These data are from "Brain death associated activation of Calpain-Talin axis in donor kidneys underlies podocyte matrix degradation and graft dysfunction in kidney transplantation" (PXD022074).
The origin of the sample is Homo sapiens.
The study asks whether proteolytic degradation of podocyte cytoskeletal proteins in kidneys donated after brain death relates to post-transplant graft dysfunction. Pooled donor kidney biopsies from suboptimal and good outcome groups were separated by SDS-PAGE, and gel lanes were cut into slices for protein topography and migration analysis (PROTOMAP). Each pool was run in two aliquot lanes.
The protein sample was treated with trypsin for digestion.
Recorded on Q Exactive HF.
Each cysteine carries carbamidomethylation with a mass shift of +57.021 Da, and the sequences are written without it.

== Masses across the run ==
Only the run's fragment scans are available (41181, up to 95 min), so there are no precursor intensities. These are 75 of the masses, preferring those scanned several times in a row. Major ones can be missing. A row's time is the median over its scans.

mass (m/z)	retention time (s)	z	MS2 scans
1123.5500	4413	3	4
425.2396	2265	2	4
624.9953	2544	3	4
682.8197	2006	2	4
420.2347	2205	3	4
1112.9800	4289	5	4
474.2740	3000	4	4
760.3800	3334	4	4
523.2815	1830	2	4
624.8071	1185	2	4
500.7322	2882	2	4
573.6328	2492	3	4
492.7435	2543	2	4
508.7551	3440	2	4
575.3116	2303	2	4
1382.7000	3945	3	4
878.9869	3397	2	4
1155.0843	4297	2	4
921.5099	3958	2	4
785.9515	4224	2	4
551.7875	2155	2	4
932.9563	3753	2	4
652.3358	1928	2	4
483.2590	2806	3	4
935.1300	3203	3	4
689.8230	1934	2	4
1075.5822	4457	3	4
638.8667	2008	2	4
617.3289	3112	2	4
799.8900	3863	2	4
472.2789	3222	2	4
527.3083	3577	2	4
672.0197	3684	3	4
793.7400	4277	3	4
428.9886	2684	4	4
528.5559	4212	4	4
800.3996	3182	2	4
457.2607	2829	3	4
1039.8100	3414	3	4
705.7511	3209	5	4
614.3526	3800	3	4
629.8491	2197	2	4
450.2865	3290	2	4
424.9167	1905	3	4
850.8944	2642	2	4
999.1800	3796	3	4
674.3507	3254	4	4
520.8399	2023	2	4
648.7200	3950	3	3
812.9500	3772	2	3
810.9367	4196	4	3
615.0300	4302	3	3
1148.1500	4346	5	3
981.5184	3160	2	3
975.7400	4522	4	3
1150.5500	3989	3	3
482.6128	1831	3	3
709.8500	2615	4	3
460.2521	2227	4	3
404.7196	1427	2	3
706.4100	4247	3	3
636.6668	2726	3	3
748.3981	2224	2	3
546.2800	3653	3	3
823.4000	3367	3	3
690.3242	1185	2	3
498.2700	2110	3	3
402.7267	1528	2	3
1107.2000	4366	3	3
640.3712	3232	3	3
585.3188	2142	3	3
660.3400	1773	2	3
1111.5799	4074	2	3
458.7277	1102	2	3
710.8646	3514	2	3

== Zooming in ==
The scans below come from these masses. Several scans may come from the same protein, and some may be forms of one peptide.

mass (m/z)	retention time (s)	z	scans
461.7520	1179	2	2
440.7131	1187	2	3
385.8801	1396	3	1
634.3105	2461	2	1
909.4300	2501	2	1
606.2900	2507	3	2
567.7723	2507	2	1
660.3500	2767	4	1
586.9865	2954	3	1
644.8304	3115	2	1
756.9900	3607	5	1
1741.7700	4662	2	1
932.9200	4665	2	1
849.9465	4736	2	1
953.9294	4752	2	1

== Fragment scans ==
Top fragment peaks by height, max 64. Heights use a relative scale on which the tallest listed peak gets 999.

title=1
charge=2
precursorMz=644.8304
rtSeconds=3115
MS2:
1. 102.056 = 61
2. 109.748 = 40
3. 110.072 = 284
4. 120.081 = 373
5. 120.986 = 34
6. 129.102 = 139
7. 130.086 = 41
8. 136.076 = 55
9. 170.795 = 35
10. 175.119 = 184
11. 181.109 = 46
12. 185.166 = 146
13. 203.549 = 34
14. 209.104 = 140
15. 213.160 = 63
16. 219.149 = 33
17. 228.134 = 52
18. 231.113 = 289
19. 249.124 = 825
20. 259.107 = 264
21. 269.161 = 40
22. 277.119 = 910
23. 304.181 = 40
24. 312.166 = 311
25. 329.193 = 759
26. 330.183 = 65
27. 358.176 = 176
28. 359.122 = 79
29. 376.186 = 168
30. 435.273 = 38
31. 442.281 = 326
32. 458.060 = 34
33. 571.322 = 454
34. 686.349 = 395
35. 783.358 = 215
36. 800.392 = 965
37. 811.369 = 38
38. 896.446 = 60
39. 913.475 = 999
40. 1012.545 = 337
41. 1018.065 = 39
Proposed peptide: EFVLNDELPGR (confidence 0.99)
Fragment matches: 102.056 = a1; 120.081 = Imm-F; 175.119 = y1; 185.166 = internal VL-CO; 213.160 = internal VL; 228.134 = internal LN; 249.124 = a2; 259.107 = b2-H2O; 277.119 = b2; 312.166 = y3-NH3; 329.193 = y3; 358.176 = b3-H2O; 359.122 = internal NDE; 376.186 = b3; 442.281 = y4; 571.322 = y5; 686.349 = y6; 783.358 = y7-NH3; 800.392 = y7; 896.446 = y8-NH3; 913.475 = y8; 1012.545 = y9

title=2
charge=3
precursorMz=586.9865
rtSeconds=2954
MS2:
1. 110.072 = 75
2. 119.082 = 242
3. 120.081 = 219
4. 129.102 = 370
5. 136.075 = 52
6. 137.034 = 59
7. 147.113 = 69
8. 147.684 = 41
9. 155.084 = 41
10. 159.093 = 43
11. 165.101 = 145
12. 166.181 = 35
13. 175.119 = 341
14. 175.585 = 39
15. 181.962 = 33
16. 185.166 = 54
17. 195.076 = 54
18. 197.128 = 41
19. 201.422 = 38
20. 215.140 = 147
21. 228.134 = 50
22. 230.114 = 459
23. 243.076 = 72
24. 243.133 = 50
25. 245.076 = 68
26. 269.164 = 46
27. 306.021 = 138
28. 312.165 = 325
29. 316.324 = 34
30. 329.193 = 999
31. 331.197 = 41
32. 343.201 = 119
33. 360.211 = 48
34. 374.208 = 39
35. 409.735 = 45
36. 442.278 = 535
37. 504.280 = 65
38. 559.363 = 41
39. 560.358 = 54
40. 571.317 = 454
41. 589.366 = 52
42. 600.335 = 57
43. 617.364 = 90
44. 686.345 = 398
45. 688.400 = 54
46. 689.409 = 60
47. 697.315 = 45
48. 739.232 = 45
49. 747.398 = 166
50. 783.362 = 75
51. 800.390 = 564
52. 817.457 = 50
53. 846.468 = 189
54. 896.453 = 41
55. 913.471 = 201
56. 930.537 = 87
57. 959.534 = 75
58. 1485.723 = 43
Relative to scan 1, the neutral mass is about 470.29 Da heavier. Recurring here: scan 1's y1, y3, y4, y5, y6, y7 and y8. Shifted by that mass: scan 1's b2 to 747.398 (b6 here), b3 to 846.468 (b7 here).
Proposed peptide: TQLKEFVLNDELPGR (confidence 0.99)
Fragment matches: 120.081 = Imm-F; 165.101 = y3++; 175.119 = y1; 215.140 = internal EL-CO; 228.134 = internal LN; 230.114 = b2; 243.133 = internal EL; 245.076 = internal DE; 312.165 = y3-NH3; 329.193 = y3; 343.201 = b3; 374.208 = b6++; 442.278 = y4; 504.280 = internal KEFV; 571.317 = y5; 600.335 = b5; 686.345 = y6; 747.398 = b6; 783.362 = y7-NH3; 800.390 = y7; 846.468 = b7; 896.453 = y8-NH3; 913.471 = y8

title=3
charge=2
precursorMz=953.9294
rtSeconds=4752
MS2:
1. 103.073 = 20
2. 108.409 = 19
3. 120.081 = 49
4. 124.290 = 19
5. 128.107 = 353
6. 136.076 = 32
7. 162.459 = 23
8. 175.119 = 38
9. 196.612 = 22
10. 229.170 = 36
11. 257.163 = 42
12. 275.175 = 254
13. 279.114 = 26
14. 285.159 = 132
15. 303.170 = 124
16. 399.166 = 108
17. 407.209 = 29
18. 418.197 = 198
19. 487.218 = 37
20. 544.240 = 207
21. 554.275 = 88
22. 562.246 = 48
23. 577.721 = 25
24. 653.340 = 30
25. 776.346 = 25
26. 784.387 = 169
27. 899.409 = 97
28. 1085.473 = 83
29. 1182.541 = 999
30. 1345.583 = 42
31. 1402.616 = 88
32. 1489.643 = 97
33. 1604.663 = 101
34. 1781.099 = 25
Proposed peptide: (+42.01)-IFDSGYPWDMVFMTR (confidence 0.85)
Fragment matches: 120.081 = Imm-F; 128.107 = a1; 136.076 = Imm-Y; 175.119 = y1; 275.175 = a2; 279.114 = internal FM; 285.159 = b2-H2O; 303.170 = b2; 399.166 = internal PWD; 407.209 = y3; 418.197 = b3; 487.218 = b4-H2O; 544.240 = b5-H2O; 554.275 = y4; 562.246 = b5; 653.340 = y5; 776.346 = internal PWDMVF; 784.387 = y6; 899.409 = y7; 1085.473 = y8; 1182.541 = y9; 1345.583 = y10; 1402.616 = y11; 1489.643 = y12; 1604.663 = y13

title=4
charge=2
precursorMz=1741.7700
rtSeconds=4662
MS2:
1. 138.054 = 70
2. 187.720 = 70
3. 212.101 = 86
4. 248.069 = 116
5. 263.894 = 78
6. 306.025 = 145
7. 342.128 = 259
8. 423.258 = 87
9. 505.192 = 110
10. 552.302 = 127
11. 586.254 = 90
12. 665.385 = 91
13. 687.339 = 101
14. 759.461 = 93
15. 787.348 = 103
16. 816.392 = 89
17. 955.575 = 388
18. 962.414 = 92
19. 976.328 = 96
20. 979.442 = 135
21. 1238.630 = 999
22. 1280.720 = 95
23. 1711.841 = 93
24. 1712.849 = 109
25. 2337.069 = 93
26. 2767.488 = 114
Proposed peptide: EMSCYSDFPFPEDYPNYVPNSQFLEYLK picked at isotope +3 (confidence 0.45) or EMSCYSDFPFPEDYPN(+0.98)YVPNSQFLEYLK picked at isotope +2 (confidence 0.10)
Fragment matches (best match): 342.128 = internal PED; 423.258 = y3; 505.192 = internal PEDY; 552.302 = y4; 665.385 = y5; 687.339 = internal PNSQFL; 1238.630 = y10; 1711.841 = y14; 1712.849 = y14 M+1

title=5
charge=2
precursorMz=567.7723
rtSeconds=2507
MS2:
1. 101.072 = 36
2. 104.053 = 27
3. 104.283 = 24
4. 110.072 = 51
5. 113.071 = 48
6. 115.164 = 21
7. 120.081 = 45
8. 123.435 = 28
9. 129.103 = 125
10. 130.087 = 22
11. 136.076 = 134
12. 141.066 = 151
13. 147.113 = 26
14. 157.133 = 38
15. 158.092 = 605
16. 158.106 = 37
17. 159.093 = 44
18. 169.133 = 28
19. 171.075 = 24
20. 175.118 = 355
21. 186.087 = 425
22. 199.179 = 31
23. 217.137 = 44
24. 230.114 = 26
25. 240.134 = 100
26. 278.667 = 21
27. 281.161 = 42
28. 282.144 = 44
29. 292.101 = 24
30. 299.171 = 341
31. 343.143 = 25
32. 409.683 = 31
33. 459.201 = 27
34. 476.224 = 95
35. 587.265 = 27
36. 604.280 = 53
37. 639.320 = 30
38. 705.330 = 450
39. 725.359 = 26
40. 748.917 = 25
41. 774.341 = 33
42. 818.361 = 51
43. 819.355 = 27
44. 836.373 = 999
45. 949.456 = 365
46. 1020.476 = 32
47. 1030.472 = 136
Proposed peptide: NAIMTQWDR (confidence 0.99)
Fragment matches: 101.072 = Imm-Q; 104.053 = Imm-M; 158.092 = a2; 159.093 = Imm-W; 175.118 = y1; 186.087 = b2; 230.114 = internal TQ; 281.161 = b3-H2O; 282.144 = b3-NH3; 299.171 = b3; 409.683 = y6-H2O++; 459.201 = y3-NH3; 476.224 = y3; 604.280 = y4; 705.330 = y5; 818.361 = y6-H2O; 836.373 = y6; 949.456 = y7

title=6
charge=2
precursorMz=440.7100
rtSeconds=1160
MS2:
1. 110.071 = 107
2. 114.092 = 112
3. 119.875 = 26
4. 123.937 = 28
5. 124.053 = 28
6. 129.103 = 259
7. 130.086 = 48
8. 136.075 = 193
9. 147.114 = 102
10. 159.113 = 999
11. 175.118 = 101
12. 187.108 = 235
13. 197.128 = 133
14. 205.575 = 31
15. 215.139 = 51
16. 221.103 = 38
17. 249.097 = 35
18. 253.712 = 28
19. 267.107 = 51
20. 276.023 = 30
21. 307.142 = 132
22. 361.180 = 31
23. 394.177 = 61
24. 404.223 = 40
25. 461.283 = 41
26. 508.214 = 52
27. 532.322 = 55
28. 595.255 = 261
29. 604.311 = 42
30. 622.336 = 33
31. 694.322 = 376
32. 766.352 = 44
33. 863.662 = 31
Proposed peptide: SVVSNSCK (confidence 0.90)
Fragment matches: 129.103 = y1-H2O; 130.086 = y1-NH3; 147.114 = y1; 159.113 = a2; 187.108 = b2; 307.142 = y2; 394.177 = y3; 508.214 = y4; 595.255 = y5; 694.322 = y6

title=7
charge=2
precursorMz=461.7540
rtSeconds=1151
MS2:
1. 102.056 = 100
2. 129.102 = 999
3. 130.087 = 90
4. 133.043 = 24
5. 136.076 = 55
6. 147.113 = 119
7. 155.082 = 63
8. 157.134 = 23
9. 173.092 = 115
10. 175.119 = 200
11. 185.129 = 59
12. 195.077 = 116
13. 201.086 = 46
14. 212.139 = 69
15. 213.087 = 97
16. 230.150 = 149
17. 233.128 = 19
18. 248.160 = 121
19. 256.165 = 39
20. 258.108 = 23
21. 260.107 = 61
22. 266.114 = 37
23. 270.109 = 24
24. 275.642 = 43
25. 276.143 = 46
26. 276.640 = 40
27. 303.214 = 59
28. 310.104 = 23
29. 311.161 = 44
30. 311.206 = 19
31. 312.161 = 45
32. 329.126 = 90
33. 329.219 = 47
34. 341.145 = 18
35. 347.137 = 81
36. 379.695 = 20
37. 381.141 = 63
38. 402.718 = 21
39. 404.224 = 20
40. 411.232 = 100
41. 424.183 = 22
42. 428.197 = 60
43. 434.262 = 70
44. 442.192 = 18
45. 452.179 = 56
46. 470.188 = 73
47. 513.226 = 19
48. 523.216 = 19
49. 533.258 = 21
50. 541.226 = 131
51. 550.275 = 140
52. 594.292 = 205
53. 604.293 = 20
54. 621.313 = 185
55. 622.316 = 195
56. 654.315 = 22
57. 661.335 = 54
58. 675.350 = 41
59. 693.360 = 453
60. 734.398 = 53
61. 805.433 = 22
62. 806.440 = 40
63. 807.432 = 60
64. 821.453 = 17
Proposed peptide: TKVCSVTK (confidence 0.99)
Fragment matches: 129.102 = y1-H2O; 130.087 = y1-NH3; 133.043 = Imm-C(cam); 147.113 = y1; 212.139 = b2-H2O; 230.150 = b2; 248.160 = y2; 311.206 = b3-H2O; 329.126 = internal VCS-H2O; 329.219 = b3; 347.137 = internal VCS; 379.695 = b7-H2O++; 402.718 = y7-NH3++; 411.232 = y7++; 434.262 = y4; 594.292 = y5; 675.350 = b6; 693.360 = y6; 821.453 = y7

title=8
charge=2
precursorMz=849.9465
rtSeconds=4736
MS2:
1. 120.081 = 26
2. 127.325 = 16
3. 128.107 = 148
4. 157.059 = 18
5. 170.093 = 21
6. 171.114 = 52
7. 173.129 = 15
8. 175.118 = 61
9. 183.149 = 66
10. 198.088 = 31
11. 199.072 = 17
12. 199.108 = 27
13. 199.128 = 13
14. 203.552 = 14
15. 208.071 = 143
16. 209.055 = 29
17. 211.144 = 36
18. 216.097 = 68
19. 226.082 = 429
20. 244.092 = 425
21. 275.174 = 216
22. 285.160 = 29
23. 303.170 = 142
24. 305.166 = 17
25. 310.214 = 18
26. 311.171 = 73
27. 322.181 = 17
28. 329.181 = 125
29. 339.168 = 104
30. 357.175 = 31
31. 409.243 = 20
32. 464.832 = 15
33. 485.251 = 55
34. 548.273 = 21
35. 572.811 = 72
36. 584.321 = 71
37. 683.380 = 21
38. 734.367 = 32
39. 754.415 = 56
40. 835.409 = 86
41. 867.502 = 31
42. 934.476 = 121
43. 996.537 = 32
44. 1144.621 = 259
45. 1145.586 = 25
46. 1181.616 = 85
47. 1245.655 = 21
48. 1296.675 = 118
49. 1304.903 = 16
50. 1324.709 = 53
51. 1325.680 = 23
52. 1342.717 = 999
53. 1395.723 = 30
Proposed peptide: (+42.01)-NSLPTPIVTWLMER (confidence 0.90)
Fragment matches: 157.059 = b1; 171.114 = internal PT-CO; 175.118 = y1; 183.149 = internal LP-CO; 199.108 = internal PT; 211.144 = internal LP; 216.097 = a2; 226.082 = b2-H2O; 244.092 = b2; 310.214 = internal PIV; 329.181 = a3; 339.168 = b3-H2O; 357.175 = b3; 409.243 = internal LPTP; 572.811 = y9++; 734.367 = y5; 835.409 = y6; 934.476 = y7; 1144.621 = y9; 1245.655 = y10; 1324.709 = y11-H2O; 1325.680 = y11-NH3; 1342.717 = y11; 1395.723 = b12

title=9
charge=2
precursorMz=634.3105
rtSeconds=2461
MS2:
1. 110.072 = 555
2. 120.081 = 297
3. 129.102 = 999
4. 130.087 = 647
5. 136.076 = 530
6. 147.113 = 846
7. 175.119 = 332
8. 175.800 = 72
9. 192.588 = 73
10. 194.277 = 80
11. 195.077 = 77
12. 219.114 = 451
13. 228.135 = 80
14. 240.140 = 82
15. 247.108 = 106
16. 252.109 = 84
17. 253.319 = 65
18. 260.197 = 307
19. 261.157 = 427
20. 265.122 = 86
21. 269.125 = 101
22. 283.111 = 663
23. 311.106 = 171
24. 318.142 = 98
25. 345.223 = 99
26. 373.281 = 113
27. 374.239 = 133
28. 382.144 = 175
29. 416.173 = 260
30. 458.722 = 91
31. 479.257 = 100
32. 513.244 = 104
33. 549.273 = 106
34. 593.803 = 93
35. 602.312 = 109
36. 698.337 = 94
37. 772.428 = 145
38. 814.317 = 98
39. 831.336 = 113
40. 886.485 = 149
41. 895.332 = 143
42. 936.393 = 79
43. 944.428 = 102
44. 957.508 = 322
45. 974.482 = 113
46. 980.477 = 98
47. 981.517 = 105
Proposed peptide: M(+15.99)YANHFDLLK (confidence 0.99)
Fragment matches: 110.072 = Imm-H; 120.081 = Imm-F; 129.102 = y1-H2O; 130.087 = y1-NH3; 136.076 = Imm-Y; 147.113 = y1; 247.108 = b2-CH4SO; 252.109 = internal NH; 260.197 = y2; 283.111 = a2; 311.106 = b2; 373.281 = y3; 382.144 = b3; 479.257 = y8++; 513.244 = internal HFDL; 602.312 = prec-CH4SO++; 772.428 = y6; 886.485 = y7; 895.332 = b7; 944.428 = b8-CH4SO; 957.508 = y8

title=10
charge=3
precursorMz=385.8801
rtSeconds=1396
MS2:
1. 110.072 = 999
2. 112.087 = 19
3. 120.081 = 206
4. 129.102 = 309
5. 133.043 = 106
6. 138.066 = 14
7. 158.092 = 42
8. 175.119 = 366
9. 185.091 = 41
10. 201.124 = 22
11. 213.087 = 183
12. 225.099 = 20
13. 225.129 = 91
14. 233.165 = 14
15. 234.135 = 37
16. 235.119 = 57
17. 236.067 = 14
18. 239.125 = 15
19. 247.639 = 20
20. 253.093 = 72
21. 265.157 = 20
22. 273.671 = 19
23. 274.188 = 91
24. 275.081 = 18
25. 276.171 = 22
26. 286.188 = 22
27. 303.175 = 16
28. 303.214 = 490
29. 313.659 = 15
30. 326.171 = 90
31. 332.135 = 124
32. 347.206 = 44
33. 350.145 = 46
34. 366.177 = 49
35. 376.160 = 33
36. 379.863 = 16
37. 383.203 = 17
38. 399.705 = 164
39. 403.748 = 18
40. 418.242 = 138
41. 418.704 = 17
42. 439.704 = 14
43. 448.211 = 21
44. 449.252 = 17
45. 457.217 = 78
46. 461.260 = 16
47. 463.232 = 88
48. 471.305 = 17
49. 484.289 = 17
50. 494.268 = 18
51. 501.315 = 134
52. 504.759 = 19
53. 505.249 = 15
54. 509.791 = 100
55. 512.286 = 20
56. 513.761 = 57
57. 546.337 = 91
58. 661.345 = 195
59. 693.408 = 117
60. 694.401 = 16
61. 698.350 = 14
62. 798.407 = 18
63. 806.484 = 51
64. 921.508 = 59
Proposed peptide: HPDIFKDKR (confidence 0.99)
Fragment matches: 110.072 = Imm-H; 112.087 = Imm-R-NH3; 120.081 = Imm-F; 158.092 = y1-NH3; 175.119 = y1; 185.091 = internal PD-CO; 213.087 = internal PD; 235.119 = b2; 265.157 = y4-NH3++; 273.671 = y4++; 276.171 = internal FK; 286.188 = y2-NH3; 303.214 = y2; 326.171 = internal PDI; 332.135 = b3-H2O; 347.206 = y5++; 350.145 = b3; 403.748 = y6++; 418.242 = y3; 418.704 = b7-NH3++; 461.260 = y7++; 463.232 = b4; 509.791 = y8++; 546.337 = y4; 693.408 = y5; 806.484 = y6; 921.508 = y7

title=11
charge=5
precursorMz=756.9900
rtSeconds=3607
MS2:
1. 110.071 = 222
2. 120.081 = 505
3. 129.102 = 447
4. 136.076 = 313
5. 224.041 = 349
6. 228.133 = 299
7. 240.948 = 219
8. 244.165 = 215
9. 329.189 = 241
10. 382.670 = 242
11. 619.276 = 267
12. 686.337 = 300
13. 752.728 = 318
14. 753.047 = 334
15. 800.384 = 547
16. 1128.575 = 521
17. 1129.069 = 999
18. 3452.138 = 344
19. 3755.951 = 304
Proposed peptide: INNWLNHANYGLIPEDRTQLKEFVLNDELPGR picked at isotope +2 (confidence 0.15) or INN(+0.98)WLNHANYGLIPEDRTQLKEFVLNDELPGR picked at isotope +1 (confidence 0.15) or INNWLN(+0.98)HANYGLIPEDRTQLKEFVLNDELPGR picked at isotope +1 (confidence 0.10) or INNWLNHAN(+0.98)YGLIPEDRTQLKEFVLNDELPGR picked at isotope +1 (confidence 0.10)
Fragment matches (best match): 110.071 = Imm-H; 120.081 = Imm-F; 136.076 = Imm-Y; 228.133 = b2; 329.189 = y3; 686.337 = y6; 752.728 = y19+++; 800.384 = y7; 1128.575 = y19++; 1129.069 = y19++ M+1

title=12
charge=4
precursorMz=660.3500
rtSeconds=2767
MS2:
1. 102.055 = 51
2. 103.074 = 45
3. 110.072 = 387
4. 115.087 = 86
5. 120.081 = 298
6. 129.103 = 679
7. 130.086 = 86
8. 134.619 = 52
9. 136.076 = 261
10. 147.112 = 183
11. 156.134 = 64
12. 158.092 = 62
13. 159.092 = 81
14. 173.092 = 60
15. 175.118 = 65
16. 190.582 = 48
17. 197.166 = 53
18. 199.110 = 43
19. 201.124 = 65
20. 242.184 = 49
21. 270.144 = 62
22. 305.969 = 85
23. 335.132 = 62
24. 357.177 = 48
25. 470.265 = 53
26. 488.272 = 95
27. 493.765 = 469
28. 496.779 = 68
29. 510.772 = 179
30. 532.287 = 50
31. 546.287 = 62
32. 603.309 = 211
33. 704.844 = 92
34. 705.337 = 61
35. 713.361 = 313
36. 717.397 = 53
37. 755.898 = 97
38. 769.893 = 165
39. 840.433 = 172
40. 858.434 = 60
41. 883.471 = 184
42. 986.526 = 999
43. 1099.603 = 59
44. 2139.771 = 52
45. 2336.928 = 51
Proposed peptide: KINNWLNHANYGLIPEDRTQLK picked at isotope +1 (confidence 0.90)
Fragment matches: 102.055 = Imm-E; 110.072 = Imm-H; 129.103 = y1-H2O; 130.086 = y1-NH3; 136.076 = Imm-Y; 147.112 = y1; 159.092 = Imm-W; 242.184 = b2; 335.132 = internal NYG; 470.265 = b4; 493.765 = y8++; 510.772 = b8++; 546.287 = b9++; 603.309 = b10++; 704.844 = b12-NH3++; 713.361 = b12++; 769.893 = b13++; 883.471 = b7; 986.526 = y8; 1099.603 = y9

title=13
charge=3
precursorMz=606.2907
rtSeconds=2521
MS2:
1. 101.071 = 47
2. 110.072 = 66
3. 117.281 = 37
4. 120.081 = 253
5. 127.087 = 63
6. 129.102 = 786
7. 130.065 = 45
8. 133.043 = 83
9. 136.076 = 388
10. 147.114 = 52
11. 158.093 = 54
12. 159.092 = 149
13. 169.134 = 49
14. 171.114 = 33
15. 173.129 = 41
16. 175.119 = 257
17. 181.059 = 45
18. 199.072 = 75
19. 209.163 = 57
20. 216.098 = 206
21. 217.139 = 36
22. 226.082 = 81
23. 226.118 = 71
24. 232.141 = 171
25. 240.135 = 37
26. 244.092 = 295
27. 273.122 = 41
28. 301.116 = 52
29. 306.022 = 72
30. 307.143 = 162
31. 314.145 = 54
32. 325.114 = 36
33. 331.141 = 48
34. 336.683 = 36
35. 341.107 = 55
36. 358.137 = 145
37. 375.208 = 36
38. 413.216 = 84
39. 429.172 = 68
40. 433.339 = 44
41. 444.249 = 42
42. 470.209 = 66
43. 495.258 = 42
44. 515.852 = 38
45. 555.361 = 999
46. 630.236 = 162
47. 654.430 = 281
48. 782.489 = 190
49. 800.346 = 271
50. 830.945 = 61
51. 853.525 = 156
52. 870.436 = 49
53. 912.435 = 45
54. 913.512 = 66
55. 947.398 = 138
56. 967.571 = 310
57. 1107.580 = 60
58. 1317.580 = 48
Proposed peptide: KENKPSWFGLCYCK (confidence 0.99)
Fragment matches: 120.081 = Imm-F; 129.102 = y1-H2O; 133.043 = Imm-C(cam); 136.076 = Imm-Y; 147.114 = y1; 159.092 = Imm-W; 240.135 = b2-H2O; 307.143 = y2; 331.141 = internal GLC; 470.209 = y3; 630.236 = y4; 800.346 = y6; 870.436 = b7; 947.398 = y7; 1317.580 = y10

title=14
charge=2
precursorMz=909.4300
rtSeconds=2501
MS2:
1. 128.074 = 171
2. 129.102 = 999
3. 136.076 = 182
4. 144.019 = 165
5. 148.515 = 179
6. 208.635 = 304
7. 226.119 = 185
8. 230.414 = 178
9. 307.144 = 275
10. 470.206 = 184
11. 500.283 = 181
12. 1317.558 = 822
Proposed peptide: KENKPSWFGLCYCK picked at isotope +1 (confidence 0.60)
Fragment matches: 129.102 = y1-H2O; 136.076 = Imm-Y; 307.144 = y2; 470.206 = y3; 500.283 = b4; 1317.558 = y10

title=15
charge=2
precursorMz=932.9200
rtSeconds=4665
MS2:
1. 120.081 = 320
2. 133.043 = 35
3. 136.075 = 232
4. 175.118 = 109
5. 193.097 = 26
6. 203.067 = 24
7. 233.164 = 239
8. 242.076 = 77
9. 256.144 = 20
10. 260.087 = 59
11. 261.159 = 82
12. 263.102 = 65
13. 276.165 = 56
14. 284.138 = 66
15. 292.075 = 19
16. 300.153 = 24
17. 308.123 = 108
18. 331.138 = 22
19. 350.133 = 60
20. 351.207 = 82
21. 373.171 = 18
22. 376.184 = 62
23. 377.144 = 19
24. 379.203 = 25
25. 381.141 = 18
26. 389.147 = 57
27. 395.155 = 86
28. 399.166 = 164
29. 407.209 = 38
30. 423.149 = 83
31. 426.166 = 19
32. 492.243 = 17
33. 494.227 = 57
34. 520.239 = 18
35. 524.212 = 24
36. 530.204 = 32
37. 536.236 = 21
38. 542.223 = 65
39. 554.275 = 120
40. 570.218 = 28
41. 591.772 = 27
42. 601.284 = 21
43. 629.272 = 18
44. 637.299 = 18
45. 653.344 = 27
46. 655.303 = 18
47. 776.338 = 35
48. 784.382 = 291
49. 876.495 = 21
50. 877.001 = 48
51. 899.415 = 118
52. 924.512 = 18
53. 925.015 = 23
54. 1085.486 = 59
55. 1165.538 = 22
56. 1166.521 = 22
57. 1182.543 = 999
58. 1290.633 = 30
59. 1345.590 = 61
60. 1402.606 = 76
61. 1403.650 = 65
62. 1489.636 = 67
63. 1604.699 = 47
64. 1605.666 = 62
Compared with scan 3, this peptide measures about 42.02 Da lighter. Recurring here: scan 3's y5, y6, y7, y8, y9, y10, y11 and y12. Moved by the same mass: that scan's b3 to 376.184, b5 to 520.239.
Proposed peptide: IFDSGYPWDMVFMTR (confidence 0.99)
Fragment matches: 120.081 = Imm-F; 136.075 = Imm-Y; 175.118 = y1; 203.067 = internal DS; 233.164 = a2; 242.076 = internal DSG-H2O; 256.144 = internal PW-CO; 260.087 = internal DSG; 261.159 = b2; 263.102 = internal FD; 276.165 = y2; 284.138 = internal PW; 308.123 = internal SGY; 350.133 = internal FDS; 376.184 = b3; 399.166 = internal PWD; 407.209 = y3; 423.149 = internal DSGY; 492.243 = a5; 520.239 = b5; 530.204 = internal PWDM; 554.275 = y4; 591.772 = y9++; 629.272 = internal PWDMV; 653.344 = y5; 776.338 = internal PWDMVF; 784.382 = y6; 899.415 = y7; 1085.486 = y8; 1165.538 = y9-NH3; 1182.543 = y9; 1345.590 = y10; 1402.606 = y11; 1489.636 = y12; 1604.699 = y13

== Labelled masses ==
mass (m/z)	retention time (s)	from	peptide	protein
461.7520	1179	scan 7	TKVCSVTK	FMO1
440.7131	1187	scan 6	SVVSNSCK	FMO1
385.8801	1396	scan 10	HPDIFKDKR	FMO1
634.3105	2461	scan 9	M(+15.99)YANHFDLLK	FMO1
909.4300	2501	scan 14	KENKPSWFGLCYCK picked at isotope +1 (uncertain)	FMO1, if the peptide is right
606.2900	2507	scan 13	KENKPSWFGLCYCK	FMO1
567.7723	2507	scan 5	NAIMTQWDR	FMO1
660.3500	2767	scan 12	KINNWLNHANYGLIPEDRTQLK picked at isotope +1	FMO1
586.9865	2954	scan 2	TQLKEFVLNDELPGR	FMO1
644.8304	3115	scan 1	EFVLNDELPGR	FMO1
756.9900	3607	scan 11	INNWLNHANYGLIPEDRTQLKEFVLNDELPGR picked at isotope +2 (only a guess)	FMO1, if the peptide is right
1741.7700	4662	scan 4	EMSCYSDFPFPEDYPNYVPNSQFLEYLK picked at isotope +3 (only a guess)	FMO1, if the peptide is right
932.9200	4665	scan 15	IFDSGYPWDMVFMTR	FMO1
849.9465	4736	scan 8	(+42.01)-NSLPTPIVTWLMER	FMO1
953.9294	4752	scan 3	(+42.01)-IFDSGYPWDMVFMTR	FMO1

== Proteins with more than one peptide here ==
- Scans 1, 2, 3, 5, 6, 7, 8, 9, 10, 12, 13 and 15: 11 peptides of Flavin-containing monooxygenase 1 (FMO1, Q01740). These scans cover residues 57-64, 93-102, 108-115, 178-186, 224-238, 245-291, 413-426 and 486-494 of its 532 residues. Scans 4, 11 and 14 may belong here too.